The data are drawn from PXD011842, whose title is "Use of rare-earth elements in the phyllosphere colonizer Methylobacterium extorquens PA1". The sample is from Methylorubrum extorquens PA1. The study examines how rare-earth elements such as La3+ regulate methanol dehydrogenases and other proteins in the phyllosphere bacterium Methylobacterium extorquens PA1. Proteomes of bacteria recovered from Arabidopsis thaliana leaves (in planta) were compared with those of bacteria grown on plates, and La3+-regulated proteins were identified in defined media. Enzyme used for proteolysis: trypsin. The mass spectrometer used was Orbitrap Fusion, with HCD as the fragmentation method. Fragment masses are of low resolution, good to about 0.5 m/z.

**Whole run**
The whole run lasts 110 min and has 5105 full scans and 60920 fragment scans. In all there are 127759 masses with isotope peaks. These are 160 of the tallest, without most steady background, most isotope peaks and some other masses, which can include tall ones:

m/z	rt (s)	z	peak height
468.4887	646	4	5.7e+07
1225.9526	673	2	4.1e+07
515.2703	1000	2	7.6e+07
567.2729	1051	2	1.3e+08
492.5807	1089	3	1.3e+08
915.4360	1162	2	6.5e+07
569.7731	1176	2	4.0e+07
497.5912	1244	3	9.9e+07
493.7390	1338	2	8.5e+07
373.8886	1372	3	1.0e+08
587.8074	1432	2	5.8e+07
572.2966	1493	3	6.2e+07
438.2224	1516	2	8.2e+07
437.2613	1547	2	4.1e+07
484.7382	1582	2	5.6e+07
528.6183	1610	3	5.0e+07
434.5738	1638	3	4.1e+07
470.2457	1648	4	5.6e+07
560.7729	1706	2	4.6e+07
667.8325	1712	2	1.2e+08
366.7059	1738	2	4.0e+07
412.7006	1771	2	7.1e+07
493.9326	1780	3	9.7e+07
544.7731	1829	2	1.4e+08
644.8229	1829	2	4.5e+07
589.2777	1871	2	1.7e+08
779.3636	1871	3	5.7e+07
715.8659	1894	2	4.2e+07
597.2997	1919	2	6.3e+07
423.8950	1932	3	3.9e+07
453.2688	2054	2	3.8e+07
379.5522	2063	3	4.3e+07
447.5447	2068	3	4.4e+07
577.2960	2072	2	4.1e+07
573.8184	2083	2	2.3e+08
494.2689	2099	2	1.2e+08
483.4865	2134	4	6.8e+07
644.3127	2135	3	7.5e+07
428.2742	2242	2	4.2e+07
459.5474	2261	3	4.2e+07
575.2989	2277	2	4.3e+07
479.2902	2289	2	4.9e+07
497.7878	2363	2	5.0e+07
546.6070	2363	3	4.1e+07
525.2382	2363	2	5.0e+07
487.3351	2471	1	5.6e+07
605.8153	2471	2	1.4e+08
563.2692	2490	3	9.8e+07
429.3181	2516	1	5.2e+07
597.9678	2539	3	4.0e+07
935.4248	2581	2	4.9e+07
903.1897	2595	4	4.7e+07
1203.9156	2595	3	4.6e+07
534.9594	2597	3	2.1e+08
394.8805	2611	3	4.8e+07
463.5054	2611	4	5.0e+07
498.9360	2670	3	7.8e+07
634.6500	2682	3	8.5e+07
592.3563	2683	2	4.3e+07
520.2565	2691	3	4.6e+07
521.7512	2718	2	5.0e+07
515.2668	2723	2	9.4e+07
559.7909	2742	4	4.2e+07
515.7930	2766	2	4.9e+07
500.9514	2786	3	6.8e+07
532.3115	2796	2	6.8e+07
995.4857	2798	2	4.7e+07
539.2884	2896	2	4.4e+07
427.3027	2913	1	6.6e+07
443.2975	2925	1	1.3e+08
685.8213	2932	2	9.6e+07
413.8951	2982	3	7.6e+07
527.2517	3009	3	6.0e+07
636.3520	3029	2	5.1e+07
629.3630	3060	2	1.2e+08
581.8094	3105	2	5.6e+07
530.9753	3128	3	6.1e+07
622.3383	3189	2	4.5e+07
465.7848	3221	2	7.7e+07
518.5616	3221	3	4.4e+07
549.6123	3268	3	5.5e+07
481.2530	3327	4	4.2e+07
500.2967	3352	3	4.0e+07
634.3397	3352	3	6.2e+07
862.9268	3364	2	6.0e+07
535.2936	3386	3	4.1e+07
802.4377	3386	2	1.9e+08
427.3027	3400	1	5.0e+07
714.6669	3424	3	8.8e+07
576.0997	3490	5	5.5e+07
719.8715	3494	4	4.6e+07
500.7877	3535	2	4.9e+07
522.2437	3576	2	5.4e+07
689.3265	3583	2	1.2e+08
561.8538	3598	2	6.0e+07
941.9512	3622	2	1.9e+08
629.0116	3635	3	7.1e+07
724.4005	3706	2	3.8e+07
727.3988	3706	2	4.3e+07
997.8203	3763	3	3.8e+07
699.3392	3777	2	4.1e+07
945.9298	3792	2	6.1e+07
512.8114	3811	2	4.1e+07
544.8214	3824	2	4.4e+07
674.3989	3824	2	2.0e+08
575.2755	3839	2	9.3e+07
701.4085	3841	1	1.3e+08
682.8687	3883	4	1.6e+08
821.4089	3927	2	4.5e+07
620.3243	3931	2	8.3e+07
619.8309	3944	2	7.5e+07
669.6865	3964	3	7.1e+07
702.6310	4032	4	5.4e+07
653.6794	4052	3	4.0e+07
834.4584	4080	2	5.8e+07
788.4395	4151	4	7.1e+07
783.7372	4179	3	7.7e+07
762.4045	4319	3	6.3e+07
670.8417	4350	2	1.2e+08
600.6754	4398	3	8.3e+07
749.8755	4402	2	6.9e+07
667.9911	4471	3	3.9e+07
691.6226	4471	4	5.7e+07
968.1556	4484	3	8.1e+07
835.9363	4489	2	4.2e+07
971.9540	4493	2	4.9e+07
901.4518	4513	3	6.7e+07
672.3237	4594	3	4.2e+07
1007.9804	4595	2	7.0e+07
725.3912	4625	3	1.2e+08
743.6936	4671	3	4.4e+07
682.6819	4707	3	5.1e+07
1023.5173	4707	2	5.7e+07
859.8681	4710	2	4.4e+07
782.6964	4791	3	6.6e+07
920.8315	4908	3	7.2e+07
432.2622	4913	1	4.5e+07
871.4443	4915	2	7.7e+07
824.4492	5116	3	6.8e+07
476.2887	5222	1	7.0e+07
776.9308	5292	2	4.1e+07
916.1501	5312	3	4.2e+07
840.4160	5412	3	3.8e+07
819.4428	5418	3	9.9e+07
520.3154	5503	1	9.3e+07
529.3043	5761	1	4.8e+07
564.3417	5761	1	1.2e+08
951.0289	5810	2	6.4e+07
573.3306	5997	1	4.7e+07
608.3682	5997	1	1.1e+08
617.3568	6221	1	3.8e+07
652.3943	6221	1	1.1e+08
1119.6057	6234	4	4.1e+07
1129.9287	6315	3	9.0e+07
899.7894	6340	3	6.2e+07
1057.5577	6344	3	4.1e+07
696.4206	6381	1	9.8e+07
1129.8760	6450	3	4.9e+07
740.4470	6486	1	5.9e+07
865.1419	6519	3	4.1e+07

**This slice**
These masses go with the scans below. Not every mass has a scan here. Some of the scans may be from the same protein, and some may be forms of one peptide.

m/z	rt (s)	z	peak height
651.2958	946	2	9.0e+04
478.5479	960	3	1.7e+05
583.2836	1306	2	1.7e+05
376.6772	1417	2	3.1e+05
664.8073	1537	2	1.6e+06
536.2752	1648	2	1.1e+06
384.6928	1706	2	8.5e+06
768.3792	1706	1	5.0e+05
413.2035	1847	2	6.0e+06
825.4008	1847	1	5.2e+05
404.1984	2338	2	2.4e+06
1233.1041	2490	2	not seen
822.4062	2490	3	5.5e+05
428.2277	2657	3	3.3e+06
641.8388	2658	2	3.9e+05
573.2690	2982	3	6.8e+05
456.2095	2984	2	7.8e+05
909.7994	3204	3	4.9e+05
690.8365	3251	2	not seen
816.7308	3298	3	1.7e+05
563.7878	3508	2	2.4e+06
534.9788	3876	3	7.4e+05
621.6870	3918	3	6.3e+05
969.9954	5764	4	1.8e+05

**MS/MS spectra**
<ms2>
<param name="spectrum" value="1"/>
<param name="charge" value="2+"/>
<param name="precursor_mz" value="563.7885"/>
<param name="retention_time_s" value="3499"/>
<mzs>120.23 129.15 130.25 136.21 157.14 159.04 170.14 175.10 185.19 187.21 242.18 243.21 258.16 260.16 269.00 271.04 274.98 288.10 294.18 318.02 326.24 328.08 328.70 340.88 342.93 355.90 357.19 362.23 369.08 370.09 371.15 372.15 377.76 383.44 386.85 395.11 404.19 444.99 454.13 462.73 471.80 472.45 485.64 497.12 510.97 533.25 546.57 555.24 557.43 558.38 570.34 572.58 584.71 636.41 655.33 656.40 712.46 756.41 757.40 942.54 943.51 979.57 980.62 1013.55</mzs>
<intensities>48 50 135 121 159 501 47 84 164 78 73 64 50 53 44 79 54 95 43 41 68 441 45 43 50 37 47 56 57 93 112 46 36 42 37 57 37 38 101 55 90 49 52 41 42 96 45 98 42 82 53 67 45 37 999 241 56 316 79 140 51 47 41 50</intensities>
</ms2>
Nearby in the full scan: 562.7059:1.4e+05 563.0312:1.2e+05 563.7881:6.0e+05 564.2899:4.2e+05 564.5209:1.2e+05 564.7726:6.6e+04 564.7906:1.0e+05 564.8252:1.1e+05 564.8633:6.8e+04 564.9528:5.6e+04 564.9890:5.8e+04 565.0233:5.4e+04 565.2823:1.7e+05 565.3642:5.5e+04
Interpreted peaks: 175.10 = y1 +R, 395.11 = y3 +GY, 558.38 = y4 +Y, 655.33 = y5 +P, 328.08 = y5++, 756.41 = y6 +T, 942.54 = y7 +W, 471.80 = y7++, 1013.55 = y8 +A, 185.19 = b2 +LA, 371.15 = b3 +W, 454.13 = b4-H2O, 157.14 = a2 or y1-H2O, 136.21 = imm. Y, 159.04 = imm. W, 656.40 = y5 M+1, 757.40 = y6 M+1, 943.51 = y7 M+1
Possible peptides: {"LAWTPYGYR": "firm"}
From: Sulfur globule protein (TK0001_3629, A0A2N9ASA0, Methylorubrum extorquens)

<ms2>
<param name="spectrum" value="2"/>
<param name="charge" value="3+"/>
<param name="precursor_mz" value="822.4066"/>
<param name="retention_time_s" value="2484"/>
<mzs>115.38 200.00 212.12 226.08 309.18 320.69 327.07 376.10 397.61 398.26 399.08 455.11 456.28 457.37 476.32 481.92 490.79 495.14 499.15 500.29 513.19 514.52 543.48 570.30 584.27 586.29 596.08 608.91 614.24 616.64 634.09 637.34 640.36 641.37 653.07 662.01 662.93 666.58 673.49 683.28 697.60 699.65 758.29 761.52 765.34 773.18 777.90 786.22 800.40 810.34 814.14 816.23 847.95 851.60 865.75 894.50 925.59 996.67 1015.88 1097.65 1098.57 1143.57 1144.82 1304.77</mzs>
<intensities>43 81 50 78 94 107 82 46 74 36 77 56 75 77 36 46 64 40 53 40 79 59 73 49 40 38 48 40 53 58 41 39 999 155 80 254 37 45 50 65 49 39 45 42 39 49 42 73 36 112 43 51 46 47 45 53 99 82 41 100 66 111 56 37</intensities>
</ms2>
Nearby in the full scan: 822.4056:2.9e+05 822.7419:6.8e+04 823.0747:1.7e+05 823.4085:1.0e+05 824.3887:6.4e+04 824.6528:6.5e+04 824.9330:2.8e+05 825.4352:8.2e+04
Interpreted peaks: 456.28 = y4, 543.48 = y5 +S, 640.36 = y6 +P, 320.69 = y6++, 810.34 = y8 +GI, 925.59 = y9 +D, 662.01 = y13++, 200.00 = b2 +QA, 399.08 = b4 +AQ, 614.24 = b6 +SQ, 1143.57 = b12, 653.07 = y13-H2O++, 996.67 = y10 or b21-H2O++, 1097.65 = y11 or b23++, 641.37 = y6 M+1
Possible peptides: {"QAAQSQTAQTGAPQTADGIPSPSPR": "firm"}
From: Membrane protein insertase YidC (yidC, A9W590, Methylorubrum extorquens)

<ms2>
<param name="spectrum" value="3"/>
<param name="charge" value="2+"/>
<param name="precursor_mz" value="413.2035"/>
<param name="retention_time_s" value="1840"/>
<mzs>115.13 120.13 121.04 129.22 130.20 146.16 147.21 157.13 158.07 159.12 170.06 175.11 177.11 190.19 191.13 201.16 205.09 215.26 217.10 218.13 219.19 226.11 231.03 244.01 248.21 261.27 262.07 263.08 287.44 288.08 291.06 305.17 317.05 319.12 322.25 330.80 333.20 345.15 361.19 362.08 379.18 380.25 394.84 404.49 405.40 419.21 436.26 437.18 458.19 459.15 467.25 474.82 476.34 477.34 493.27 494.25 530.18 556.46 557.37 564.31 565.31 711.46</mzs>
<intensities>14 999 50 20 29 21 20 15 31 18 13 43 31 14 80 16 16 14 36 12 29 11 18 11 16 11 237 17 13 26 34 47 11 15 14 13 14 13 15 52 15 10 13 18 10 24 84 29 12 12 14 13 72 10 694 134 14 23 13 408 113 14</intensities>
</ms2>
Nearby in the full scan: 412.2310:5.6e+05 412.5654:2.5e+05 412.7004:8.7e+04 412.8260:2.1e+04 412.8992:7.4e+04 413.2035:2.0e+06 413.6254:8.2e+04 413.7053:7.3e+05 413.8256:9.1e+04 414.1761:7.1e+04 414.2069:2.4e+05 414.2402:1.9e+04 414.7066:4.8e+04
Interpreted peaks: 175.11 = y1 +R, 436.26 = y4 +GGF, 493.27 = y5 +G, 564.31 = y6 +A, 262.07 = b3 +GGF, 158.07 = y1-NH3, 120.13 = imm. F, 437.18 = y4 M+1, 494.25 = y5 M+1, 565.31 = y6 M+1
Possible peptides: {"GGFAGGGFR": "firm"}
From: Sulfur globule protein (TK0001_3629, A0A2N9ASA0, Methylorubrum extorquens)

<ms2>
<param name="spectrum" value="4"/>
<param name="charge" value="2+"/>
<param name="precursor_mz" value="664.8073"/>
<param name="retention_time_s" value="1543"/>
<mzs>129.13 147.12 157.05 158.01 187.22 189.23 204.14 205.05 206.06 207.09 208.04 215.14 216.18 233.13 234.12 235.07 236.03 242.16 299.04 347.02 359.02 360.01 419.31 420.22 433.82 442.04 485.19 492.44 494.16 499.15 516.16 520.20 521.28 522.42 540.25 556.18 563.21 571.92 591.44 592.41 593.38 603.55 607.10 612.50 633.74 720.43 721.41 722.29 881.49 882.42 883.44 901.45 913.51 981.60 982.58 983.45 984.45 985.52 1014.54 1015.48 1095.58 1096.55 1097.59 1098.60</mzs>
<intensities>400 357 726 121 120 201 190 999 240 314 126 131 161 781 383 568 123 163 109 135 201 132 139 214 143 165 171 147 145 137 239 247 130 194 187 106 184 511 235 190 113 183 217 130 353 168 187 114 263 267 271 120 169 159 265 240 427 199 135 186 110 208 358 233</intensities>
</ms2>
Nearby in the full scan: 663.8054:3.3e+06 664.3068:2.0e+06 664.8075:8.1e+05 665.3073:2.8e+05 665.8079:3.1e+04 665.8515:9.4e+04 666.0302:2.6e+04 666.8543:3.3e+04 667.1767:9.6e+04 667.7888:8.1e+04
Interpreted peaks: no ion series assigned
Possible peptides: unidentified

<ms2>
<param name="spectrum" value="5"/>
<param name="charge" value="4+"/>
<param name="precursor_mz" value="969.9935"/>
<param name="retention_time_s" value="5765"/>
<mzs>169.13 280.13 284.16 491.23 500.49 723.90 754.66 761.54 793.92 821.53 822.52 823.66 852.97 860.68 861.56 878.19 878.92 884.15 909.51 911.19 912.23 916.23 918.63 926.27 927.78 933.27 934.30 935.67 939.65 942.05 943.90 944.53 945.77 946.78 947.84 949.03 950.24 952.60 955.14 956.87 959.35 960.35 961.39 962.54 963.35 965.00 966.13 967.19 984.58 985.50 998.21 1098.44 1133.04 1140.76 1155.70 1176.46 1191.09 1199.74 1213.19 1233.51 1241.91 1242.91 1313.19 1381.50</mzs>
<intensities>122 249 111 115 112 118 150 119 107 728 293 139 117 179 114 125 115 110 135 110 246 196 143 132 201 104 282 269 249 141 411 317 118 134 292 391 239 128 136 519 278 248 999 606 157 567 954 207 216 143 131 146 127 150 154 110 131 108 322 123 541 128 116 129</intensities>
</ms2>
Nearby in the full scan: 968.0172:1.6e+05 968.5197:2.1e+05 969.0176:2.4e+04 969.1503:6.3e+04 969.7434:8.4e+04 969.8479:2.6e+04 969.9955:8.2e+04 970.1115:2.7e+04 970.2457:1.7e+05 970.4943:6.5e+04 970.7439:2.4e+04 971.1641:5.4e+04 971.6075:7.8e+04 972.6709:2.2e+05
Interpreted peaks: 821.53 = y7, 984.58 = y8 +Y, 284.16 = b3 +IVA, 884.15 = b15++, 998.21 = b17++ +VE, 1241.91 = b22++, 965.00 = b26+++, 822.52 = y7 M+1, 985.50 = y8 M+1
Possible peptides: {"IVAVDDKFMFTVRDEVENTSANPVTLYPYSLVSR selected as M+1": "tentative", "IVAVDDKFMFTVRDEVENTSAN(+0.98)PVTLYPYSLVSR": "speculative", "IVAVDDKFMFTVRDEVEN(+0.98)TSANPVTLYPYSLVSR": "speculative"}
From: Membrane protein insertase YidC (yidC, A9W590, Methylorubrum extorquens), if the peptide is right

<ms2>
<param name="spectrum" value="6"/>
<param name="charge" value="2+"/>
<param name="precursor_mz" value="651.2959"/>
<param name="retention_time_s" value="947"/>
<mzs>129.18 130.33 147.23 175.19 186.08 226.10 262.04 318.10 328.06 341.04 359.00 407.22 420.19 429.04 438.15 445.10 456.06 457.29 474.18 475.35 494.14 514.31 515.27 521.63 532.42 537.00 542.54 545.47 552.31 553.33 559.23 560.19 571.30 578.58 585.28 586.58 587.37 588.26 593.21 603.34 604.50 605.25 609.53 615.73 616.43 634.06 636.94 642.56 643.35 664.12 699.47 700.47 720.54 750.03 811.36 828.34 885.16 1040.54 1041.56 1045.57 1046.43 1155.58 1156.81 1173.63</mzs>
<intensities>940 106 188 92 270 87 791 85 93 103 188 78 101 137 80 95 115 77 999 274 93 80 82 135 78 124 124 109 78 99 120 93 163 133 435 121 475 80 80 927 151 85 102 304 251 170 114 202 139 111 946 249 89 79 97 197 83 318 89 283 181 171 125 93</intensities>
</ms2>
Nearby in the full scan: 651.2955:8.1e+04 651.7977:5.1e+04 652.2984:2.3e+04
Interpreted peaks: no ion series assigned
Possible peptides: no reliable match

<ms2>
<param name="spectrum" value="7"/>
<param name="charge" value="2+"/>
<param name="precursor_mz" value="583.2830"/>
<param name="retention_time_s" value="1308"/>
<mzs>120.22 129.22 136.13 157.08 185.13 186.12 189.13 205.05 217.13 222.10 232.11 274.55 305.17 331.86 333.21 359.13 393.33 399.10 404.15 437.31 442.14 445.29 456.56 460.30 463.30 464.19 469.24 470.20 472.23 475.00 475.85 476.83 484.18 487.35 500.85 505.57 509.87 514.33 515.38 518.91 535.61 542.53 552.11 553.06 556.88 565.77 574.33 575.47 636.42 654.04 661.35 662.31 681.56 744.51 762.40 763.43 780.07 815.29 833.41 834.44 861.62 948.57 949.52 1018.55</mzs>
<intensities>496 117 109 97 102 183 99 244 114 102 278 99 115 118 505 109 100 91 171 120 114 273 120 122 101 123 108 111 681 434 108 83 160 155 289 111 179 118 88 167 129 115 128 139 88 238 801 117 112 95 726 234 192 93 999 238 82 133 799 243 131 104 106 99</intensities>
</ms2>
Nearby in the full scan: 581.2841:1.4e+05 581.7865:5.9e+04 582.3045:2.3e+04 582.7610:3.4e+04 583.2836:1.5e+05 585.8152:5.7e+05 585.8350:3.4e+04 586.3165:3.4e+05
Interpreted peaks: 232.11 = y2 +GR, 445.29 = y4 +NV, 661.35 = y6 +SE, 762.40 = y7 +T, 833.41 = y8 +A, 1018.55 = y10 +GQ, 509.87 = y10++, 205.05 = b2 +FG, 333.21 = b3 +Q, 404.15 = b4 +A, 157.08 = y1-H2O, 472.23 = y9-H2O++, 305.17 = a3, 662.31 = y6 M+1, 763.43 = y7 M+1, 834.44 = y8 M+1
Possible peptides: {"FGQATSENVGR": "firm"}
From: Protein translocase subunit SecD (secD, A0A1S1P3C0, Methylorubrum extorquens)

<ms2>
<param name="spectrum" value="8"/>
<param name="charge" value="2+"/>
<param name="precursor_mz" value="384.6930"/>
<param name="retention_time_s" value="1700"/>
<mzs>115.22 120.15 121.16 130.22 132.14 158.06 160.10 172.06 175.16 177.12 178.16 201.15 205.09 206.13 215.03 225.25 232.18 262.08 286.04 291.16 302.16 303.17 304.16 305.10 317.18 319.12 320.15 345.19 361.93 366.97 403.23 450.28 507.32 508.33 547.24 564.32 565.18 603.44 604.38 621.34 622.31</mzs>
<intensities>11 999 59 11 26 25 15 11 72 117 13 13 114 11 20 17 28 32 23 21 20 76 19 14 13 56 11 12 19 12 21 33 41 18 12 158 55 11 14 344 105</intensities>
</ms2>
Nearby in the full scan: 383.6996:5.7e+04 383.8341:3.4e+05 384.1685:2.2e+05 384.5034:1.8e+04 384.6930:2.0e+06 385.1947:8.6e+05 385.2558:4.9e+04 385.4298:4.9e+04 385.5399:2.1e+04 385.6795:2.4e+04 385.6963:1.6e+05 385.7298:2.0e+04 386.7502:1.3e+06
Interpreted peaks: 175.16 = y1 +R, 232.18 = y2 +G, 303.17 = y3 +A, 450.28 = y4 +F, 507.32 = y5 +G, 564.32 = y6 +G, 621.34 = y7 +G, 205.09 = b2 +FG, 262.08 = b3 +G, 319.12 = b4 +G, 158.06 = y1-NH3, 177.12 = a2, 291.16 = a4, 508.33 = y5 M+1, 565.18 = y6 M+1, 622.31 = y7 M+1
Possible peptides: {"FGGGFAGR": "firm"}
From: Sulfur globule protein (TK0001_3629, A0A2N9ASA0, Methylorubrum extorquens)

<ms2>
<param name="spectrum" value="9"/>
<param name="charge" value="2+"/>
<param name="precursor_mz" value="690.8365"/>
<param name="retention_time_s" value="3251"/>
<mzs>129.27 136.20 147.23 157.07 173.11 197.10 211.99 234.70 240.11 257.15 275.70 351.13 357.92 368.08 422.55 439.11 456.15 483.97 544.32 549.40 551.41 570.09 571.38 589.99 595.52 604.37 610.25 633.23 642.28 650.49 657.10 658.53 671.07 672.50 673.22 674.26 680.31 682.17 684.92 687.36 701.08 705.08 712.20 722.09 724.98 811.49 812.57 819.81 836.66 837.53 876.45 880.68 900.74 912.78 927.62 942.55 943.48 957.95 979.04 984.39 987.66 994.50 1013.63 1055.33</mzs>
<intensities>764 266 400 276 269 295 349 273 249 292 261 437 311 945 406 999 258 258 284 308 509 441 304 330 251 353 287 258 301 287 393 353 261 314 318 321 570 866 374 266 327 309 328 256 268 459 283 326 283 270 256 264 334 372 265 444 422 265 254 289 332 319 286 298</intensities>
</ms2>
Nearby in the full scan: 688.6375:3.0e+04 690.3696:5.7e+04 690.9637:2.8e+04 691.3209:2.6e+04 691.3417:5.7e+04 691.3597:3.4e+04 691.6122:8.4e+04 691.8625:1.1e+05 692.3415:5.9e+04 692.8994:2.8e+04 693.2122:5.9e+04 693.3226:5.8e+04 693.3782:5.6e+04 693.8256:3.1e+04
Interpreted peaks: 147.23 = y1 +K, 551.41 = y4 +LYK, 680.31 = y5 +E, 811.49 = y6 +M, 942.55 = y7 +M, 1013.63 = y8 +A, 571.38 = y9++ +Q, 240.11 = b2 +(-17.03)-QQ, 368.08 = b3 +Q, 439.11 = b4 +A, 570.09 = b5 +M, 701.08 = b6 +M, 257.15 = y2-H2O, 351.13 = b3-NH3, 211.99 = a2, 682.17 = prec-H2O++, 136.20 = imm. Y, 812.57 = y6 M+1
Possible peptides: {"(-17.03)-QQQAMMELYKK": "firm"}
From: Membrane protein insertase YidC (yidC, A9W590, Methylorubrum extorquens)

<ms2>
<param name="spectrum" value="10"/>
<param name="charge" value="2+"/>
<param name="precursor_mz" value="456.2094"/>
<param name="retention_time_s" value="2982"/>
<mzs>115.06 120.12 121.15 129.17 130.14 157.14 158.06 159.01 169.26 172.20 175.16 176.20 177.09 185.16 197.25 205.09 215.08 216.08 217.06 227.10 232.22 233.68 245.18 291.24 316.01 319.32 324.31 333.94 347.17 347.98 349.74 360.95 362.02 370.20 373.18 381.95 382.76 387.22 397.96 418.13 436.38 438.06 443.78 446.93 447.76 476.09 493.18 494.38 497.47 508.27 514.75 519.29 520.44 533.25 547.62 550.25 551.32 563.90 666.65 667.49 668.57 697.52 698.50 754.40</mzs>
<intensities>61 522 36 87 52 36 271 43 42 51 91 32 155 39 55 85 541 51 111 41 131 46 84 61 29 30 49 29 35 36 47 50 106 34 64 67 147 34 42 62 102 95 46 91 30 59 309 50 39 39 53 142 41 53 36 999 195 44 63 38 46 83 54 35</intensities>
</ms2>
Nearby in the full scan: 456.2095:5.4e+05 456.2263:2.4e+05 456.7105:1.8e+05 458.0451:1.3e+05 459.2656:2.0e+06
Interpreted peaks: 175.16 = y1 +R, 436.38 = y4 +GGF, 493.18 = y5 +G, 550.25 = y6 +G, 697.52 = y7 +F, 754.40 = y8 +G, 158.06 = b2 +(+43.01)-GG, 215.08 = b3 +G, 362.02 = b4 +F, 157.14 = y1-H2O, 120.12 = imm. F, 494.38 = y5 M+1, 551.32 = y6 M+1
Possible peptides: {"(+43.01)-GGGFGGGGFR": "good"}
From: Sulfur globule protein (TK0001_3629, A0A2N9ASA0, Methylorubrum extorquens)

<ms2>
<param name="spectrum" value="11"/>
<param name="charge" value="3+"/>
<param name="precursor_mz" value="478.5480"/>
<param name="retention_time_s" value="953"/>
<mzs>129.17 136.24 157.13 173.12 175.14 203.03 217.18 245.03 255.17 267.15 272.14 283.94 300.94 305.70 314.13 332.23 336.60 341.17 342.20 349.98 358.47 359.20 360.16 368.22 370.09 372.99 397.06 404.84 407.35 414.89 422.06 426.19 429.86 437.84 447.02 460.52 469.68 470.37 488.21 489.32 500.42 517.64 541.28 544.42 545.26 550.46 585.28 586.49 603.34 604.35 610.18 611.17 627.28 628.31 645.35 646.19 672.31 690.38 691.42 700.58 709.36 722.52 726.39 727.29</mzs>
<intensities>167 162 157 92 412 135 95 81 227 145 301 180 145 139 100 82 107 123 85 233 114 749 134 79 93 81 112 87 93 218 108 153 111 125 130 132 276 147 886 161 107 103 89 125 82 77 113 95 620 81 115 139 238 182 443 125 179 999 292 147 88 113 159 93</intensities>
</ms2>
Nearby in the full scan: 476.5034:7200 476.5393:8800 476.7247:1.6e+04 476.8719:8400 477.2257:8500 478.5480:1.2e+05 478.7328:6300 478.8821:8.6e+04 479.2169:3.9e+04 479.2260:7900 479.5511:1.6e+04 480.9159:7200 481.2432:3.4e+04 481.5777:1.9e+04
Interpreted peaks: 175.14 = y1 +R, 272.14 = y2 +P, 359.20 = y3 +S, 488.21 = y4 +E, 603.34 = y5 +D, 690.38 = y6 +S, 645.35 = b5, 372.99 = b6++ +V, 157.13 = y1-H2O, 627.28 = b5-H2O, 136.24 = imm. Y, 360.16 = y3 M+1, 489.32 = y4 M+1, 604.35 = y5 M+1, 646.19 = b5 M+1, 691.42 = y6 M+1
Possible peptides: {"NYHETVSDESPR": "firm"}
From: Membrane protein insertase YidC (yidC, A9W590, Methylorubrum extorquens)

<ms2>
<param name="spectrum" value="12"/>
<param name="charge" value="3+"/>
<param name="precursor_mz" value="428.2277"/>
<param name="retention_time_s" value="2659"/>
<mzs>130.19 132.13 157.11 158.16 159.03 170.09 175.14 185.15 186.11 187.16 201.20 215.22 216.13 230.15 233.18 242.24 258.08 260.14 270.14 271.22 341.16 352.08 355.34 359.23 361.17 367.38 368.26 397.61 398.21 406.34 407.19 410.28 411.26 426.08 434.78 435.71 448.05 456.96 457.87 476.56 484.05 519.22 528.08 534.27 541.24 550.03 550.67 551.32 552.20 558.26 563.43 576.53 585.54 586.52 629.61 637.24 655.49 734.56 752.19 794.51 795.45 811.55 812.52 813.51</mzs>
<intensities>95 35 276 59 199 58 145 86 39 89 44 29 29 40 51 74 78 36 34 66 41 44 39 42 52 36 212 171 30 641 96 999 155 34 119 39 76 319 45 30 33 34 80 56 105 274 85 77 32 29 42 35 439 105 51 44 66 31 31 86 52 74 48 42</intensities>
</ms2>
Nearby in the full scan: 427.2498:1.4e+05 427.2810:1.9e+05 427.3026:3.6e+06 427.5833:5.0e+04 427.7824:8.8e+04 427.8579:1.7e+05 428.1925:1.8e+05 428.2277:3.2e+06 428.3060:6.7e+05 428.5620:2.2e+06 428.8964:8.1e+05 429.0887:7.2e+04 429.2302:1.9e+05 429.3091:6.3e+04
Relative to scan 1, this peptide measures about 156.10 Da heavier. Recurring here: that scan's b2 and y1. Shifted by that mass, divided by the ion's charge: scan 1's y5 to 811.55 (y6 here), y5++ to 406.34 (y6++ here), y7++ to 550.03 (y8++ here).
Interpreted peaks: 175.14 = y1 +R, 811.55 = y6, 406.34 = y6++, 456.96 = y7++ +T, 550.03 = y8++ +W, 585.54 = y9++ +A, 185.15 = b2 +LA, 157.11 = a2 or y1-H2O, 159.03 = imm. W, 812.52 = y6 M+1
Possible peptides: {"LAWTPYGYRR": "firm"}
From: Sulfur globule protein (TK0001_3629, A0A2N9ASA0, Methylorubrum extorquens)

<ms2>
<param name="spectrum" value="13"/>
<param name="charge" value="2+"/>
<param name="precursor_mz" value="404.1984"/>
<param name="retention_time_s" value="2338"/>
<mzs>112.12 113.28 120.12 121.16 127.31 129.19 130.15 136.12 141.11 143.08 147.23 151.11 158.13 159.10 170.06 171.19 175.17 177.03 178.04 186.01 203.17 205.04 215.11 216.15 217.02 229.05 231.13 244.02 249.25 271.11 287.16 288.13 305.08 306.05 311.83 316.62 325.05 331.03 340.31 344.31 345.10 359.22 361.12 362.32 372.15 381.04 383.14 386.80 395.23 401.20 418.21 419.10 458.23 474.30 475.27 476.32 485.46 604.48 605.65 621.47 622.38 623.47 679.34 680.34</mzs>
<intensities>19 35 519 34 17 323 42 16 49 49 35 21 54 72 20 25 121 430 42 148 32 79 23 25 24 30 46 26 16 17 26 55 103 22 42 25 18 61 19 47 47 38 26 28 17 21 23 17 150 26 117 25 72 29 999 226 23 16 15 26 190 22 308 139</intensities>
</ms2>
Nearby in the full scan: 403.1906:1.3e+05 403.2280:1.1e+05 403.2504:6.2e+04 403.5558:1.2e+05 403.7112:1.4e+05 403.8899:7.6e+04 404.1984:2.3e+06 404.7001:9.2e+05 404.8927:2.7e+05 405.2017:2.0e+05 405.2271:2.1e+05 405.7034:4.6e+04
Interpreted peaks: 175.17 = y1 +R, 418.21 = y3 +GW, 475.27 = y4 +G, 622.38 = y5 +F, 679.34 = y6 +G, 129.19 = b2 +GA, 186.01 = b3 +G, 401.20 = y3-NH3, 458.23 = y4-NH3, 372.15 = b5-H2O, 395.23 = prec-H2O++, 120.12 = imm. F, 159.10 = imm. W, 419.10 = y3 M+1, 476.32 = y4 M+1, 623.47 = y5 M+1, 680.34 = y6 M+1
Possible peptides: {"GAGFGGWR": "firm"}
From: Sulfur globule protein (TK0001_3629, A0A2N9ASA0, Methylorubrum extorquens)

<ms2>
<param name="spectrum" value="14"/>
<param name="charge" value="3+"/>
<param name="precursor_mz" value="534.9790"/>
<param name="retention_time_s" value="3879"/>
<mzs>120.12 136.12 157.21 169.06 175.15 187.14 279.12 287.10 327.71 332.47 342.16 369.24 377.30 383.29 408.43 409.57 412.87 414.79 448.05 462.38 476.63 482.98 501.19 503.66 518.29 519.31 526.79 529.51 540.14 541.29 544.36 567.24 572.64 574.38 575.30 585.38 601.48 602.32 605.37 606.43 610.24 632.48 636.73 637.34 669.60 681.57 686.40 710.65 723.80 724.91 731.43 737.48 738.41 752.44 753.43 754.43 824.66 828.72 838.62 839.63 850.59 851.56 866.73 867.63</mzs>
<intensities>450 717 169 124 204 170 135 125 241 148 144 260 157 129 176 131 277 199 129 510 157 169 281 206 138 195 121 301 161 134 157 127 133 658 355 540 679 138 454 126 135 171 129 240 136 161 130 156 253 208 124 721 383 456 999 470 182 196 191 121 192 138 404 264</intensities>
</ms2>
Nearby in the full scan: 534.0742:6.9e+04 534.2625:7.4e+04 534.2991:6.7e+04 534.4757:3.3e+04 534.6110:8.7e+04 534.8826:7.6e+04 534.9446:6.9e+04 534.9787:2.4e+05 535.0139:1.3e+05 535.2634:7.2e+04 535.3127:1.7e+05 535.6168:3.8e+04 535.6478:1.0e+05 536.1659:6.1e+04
Interpreted peaks: 574.38 = y6, 737.48 = y7 +Y, 850.59 = y8 +L, 752.44 = y14++, 585.38 = b5, 753.43 = b7 +PA, 377.30 = b7++, 369.24 = b3 or y7++, 136.12 = imm. Y, 738.41 = y7 M+1, 754.43 = b7 M+1
Possible peptides: {"VRIDTPALYGSIGLK": "firm"}
From: Membrane protein insertase YidC (yidC, A9W590, Methylorubrum extorquens)

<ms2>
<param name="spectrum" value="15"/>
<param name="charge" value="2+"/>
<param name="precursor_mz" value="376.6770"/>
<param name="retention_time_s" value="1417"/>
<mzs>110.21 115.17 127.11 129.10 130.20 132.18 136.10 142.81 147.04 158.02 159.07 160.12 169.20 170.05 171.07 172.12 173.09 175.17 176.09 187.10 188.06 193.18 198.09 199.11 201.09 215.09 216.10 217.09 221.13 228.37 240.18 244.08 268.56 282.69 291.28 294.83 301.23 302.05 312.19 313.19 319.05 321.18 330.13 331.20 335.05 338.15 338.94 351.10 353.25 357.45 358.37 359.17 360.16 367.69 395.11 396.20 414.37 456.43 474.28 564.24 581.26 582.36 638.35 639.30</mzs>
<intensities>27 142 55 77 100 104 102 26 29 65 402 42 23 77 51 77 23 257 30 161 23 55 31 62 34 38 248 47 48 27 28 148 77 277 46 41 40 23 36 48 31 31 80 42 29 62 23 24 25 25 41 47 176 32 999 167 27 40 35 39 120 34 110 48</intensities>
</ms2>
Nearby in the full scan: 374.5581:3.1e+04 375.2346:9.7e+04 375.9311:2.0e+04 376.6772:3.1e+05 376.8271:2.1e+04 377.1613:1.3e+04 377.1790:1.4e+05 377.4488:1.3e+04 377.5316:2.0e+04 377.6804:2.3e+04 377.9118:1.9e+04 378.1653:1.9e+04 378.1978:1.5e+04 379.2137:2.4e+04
Interpreted peaks: 175.17 = y1 +R, 338.15 = y2 +Y, 395.11 = y3 +G, 581.26 = y4 +W, 638.35 = y5 +G, 115.17 = b2 +GG, 172.12 = b3 +G, 136.10 = imm. Y, 159.07 = imm. W, 396.20 = y3 M+1, 582.36 = y4 M+1, 639.30 = y5 M+1
Possible peptides: {"GGGWGYR": "firm"}
From: Sulfur globule protein (TK0001_3629, A0A2N9ASA0, Methylorubrum extorquens)

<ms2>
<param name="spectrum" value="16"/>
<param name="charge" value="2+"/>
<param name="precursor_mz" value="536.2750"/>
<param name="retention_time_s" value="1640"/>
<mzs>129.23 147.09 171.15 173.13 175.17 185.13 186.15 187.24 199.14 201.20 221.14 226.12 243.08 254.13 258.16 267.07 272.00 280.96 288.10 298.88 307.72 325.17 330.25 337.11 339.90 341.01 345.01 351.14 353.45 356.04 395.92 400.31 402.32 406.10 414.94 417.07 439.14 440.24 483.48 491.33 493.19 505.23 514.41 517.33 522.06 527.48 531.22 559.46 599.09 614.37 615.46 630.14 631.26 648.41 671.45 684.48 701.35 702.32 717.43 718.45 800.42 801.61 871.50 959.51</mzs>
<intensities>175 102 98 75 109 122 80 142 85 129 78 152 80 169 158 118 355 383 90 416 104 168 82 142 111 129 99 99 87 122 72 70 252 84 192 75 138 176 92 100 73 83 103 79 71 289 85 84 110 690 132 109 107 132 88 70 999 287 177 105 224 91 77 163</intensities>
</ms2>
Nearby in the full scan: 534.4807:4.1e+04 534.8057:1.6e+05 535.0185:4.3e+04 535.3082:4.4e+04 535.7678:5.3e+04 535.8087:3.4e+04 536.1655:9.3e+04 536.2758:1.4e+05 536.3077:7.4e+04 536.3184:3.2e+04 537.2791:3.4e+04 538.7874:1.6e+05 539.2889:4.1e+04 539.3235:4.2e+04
Interpreted peaks: 175.17 = y1 +R, 288.10 = y2 +I, 402.32 = y4 +GG, 517.33 = y5 +D, 614.37 = y6 +P, 307.72 = y6++, 701.35 = y7 +S, 800.42 = y8 +V, 871.50 = y9 +A, 201.20 = b2 +EA, 272.00 = b3 +A, 298.88 = y6-H2O++, 684.48 = y7-NH3, 254.13 = b3-H2O, 440.24 = b5-H2O, 173.13 = a2, 527.48 = prec-H2O++, 615.46 = y6 M+1, 702.32 = y7 M+1, 801.61 = y8 M+1
Possible peptides: {"EAAVSPDGGIR": "firm"}
From: Protein translocase subunit SecD (secD, A0A1S1P3C0, Methylorubrum extorquens)

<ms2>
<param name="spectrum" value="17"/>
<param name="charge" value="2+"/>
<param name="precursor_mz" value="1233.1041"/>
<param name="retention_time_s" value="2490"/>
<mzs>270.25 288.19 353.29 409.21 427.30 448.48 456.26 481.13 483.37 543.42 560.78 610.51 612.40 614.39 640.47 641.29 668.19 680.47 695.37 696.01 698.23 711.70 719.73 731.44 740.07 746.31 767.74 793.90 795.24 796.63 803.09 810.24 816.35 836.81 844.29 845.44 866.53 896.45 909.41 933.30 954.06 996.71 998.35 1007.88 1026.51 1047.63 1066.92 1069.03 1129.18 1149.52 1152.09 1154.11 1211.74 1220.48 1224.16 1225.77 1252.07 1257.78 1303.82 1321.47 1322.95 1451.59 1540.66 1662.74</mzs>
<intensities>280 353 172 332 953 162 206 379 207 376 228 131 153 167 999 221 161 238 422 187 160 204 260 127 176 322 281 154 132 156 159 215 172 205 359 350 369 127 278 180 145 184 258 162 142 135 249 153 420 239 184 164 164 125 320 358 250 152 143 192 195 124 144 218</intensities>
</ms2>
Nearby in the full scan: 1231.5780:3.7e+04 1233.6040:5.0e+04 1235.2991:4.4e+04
The same neutral mass as scan 2, in a different charge state and at about the same time. The peaks in common include that scan's b6, y4, y5 and y6.
Interpreted peaks: 456.26 = y4, 543.42 = y5 +S, 640.47 = y6 +P, 996.71 = y10, 1225.77 = y12 +QT, 1322.95 = y13 +P, 614.39 = b6, 1540.66 = b16, 896.45 = b9-H2O, 1224.16 = prec-H2O++, 641.29 = y6 M+1
Possible peptides: {"QAAQSQTAQTGAPQTADGIPSPSPR": "good"}
From: Membrane protein insertase YidC (yidC, A9W590, Methylorubrum extorquens)

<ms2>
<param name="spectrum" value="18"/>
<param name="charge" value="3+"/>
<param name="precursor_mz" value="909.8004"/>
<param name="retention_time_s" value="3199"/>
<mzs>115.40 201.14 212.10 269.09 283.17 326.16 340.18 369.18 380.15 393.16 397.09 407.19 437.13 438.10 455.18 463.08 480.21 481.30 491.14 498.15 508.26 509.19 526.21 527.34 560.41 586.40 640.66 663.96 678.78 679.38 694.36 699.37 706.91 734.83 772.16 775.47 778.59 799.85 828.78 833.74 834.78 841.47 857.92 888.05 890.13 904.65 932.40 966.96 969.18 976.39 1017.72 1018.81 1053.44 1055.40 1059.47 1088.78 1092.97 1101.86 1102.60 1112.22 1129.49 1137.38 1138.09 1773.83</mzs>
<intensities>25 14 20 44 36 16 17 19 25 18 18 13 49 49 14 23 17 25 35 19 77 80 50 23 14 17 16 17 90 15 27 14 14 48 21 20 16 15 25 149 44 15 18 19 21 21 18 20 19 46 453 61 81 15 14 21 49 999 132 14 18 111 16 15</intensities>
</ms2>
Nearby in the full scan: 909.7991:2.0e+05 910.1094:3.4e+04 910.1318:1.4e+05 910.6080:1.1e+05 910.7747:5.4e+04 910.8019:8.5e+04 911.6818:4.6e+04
Interpreted peaks: 481.30 = y14+++, 833.74 = y17++ +PGA, 890.13 = y18++ +L, 1017.72 = y21++ +PGT, 678.78 = y21+++, 1053.44 = y22++ +A, 1101.86 = y23++ +P, 734.83 = y23+++, 1137.38 = y24++ +A, 828.78 = y26+++ +PN, 526.21 = b6, 694.36 = b8 +PA, 437.13 = b5-H2O, 438.10 = b5-NH3, 508.26 = b6-H2O
Possible peptides: {"EGGPNAPAPGTLPGAAAQGPVSREDALAR": "good"}
From: Membrane protein insertase YidC (yidC, A9W590, Methylorubrum extorquens)

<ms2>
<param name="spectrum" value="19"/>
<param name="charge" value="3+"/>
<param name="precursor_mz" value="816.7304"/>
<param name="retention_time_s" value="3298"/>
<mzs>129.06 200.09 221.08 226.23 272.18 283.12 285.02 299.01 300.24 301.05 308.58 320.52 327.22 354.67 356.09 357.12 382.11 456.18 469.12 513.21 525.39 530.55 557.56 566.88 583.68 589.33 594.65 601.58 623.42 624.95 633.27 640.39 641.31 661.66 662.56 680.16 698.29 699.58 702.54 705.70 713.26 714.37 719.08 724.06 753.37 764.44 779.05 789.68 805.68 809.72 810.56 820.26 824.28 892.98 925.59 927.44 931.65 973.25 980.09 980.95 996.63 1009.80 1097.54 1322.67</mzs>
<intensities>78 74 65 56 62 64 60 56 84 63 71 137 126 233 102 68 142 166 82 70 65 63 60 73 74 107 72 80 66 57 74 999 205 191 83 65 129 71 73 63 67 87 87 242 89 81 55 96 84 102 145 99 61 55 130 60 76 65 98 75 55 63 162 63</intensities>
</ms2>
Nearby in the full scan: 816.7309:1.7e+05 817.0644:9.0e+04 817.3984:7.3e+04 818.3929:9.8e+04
Relative to scan 17, this peptide measures about 17.02 Da lighter. Shared peaks include that scan's y4, y6, y10 and y13.
Interpreted peaks: 272.18 = y2 +PR, 456.18 = y4 +PS, 640.39 = y6 +PS, 753.37 = y7 +I, 810.56 = y8 +G, 925.59 = y9 +D, 996.63 = y10 +A, 1097.54 = y11 +T, 1322.67 = y13 +PQ, 661.66 = y13++, 382.11 = b4, 469.12 = b5 +S, 698.29 = b7 +QT, 820.26 = b17++, 641.31 = y6 M+1
Possible peptides: {"(-17.03)-QAAQSQTAQTGAPQTADGIPSPSPR": "firm"}
From: Membrane protein insertase YidC (yidC, A9W590, Methylorubrum extorquens)

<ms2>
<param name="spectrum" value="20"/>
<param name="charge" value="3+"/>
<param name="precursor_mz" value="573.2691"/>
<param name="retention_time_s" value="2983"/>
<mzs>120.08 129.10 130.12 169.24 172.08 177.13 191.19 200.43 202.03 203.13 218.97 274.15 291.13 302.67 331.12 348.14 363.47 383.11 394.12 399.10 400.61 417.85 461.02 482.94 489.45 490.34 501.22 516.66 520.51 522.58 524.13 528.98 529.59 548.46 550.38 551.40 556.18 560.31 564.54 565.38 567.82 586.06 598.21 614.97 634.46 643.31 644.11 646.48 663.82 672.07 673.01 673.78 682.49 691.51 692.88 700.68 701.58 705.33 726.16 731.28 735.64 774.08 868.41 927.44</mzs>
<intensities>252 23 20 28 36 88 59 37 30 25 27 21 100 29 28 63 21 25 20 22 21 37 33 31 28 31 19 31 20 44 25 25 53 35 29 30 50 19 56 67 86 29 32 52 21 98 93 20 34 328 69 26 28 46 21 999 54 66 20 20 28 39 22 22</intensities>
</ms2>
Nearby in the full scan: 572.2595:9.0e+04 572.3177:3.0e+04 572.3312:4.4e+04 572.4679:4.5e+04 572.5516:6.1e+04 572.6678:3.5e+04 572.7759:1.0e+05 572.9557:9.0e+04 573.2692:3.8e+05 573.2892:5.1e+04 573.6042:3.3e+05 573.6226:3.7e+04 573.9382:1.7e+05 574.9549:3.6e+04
Interpreted peaks: 550.38 = y6, 868.41 = y10, 614.97 = y13++ +GFR, 643.31 = y14++ +G, 672.07 = y15++ +G, 700.68 = y16++ +G, 172.08 = b3 +GGG, 490.34 = b7, 291.13 = a4, 120.08 = imm. F
Possible peptides: {"GGGFGGGGFRGGGFGGGGFR": "firm"}
From: Sulfur globule protein (TK0001_3629, A0A2N9ASA0, Methylorubrum extorquens)

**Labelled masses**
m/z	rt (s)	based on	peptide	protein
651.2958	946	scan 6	no label	-
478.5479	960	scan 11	NYHETVSDESPR	yidC
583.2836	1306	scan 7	FGQATSENVGR	secD
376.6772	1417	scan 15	GGGWGYR	Sulfur globule protein (A0A2N9ASA0)
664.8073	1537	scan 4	no label	-
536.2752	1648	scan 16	EAAVSPDGGIR	secD
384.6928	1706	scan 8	FGGGFAGR	Sulfur globule protein (A0A2N9ASA0)
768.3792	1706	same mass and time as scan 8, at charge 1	FGGGFAGR	Sulfur globule protein (A0A2N9ASA0)
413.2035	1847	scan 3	GGFAGGGFR	Sulfur globule protein (A0A2N9ASA0)
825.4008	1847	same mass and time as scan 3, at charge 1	GGFAGGGFR	Sulfur globule protein (A0A2N9ASA0)
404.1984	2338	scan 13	GAGFGGWR	Sulfur globule protein (A0A2N9ASA0)
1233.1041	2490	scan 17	QAAQSQTAQTGAPQTADGIPSPSPR	yidC
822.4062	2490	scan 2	QAAQSQTAQTGAPQTADGIPSPSPR	yidC
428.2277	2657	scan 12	LAWTPYGYRR	Sulfur globule protein (A0A2N9ASA0)
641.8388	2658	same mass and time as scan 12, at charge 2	LAWTPYGYRR	Sulfur globule protein (A0A2N9ASA0)
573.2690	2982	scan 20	GGGFGGGGFRGGGFGGGGFR	Sulfur globule protein (A0A2N9ASA0)
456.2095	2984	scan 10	(+43.01)-GGGFGGGGFR	Sulfur globule protein (A0A2N9ASA0)
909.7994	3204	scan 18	EGGPNAPAPGTLPGAAAQGPVSREDALAR	yidC
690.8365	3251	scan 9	(-17.03)-QQQAMMELYKK	yidC
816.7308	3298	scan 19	(-17.03)-QAAQSQTAQTGAPQTADGIPSPSPR	yidC
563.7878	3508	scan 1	LAWTPYGYR	Sulfur globule protein (A0A2N9ASA0)
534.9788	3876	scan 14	VRIDTPALYGSIGLK	yidC
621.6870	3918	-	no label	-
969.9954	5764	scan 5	IVAVDDKFMFTVRDEVENTSANPVTLYPYSLVSR selected as M+1 (only a guess)	yidC, if the peptide is right

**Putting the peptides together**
- Scans 1, 3, 8, 10, 12, 13, 15 and 20: 8 peptides of Sulfur globule protein (TK0001_3629, A0A2N9ASA0, Methylorubrum extorquens). These scans cover residues 35-63, 81-88, 94-101, 109-115 and 172-181 of its 188 residues.
- Scans 2, 9, 11, 14, 17, 18 and 19: 5 peptides of Membrane protein insertase YidC (yidC, A9W590, Methylorubrum extorquens). These scans cover residues 36-89, 93-107, 118-129 and 440-450 of its 616 residues. Scan 5 may belong here too.
- Scans 7 and 16: 2 peptides of Protein translocase subunit SecD (secD, A0A1S1P3C0, Methylorubrum extorquens). These scans cover residues 92-102 and 289-299 of its 532 residues.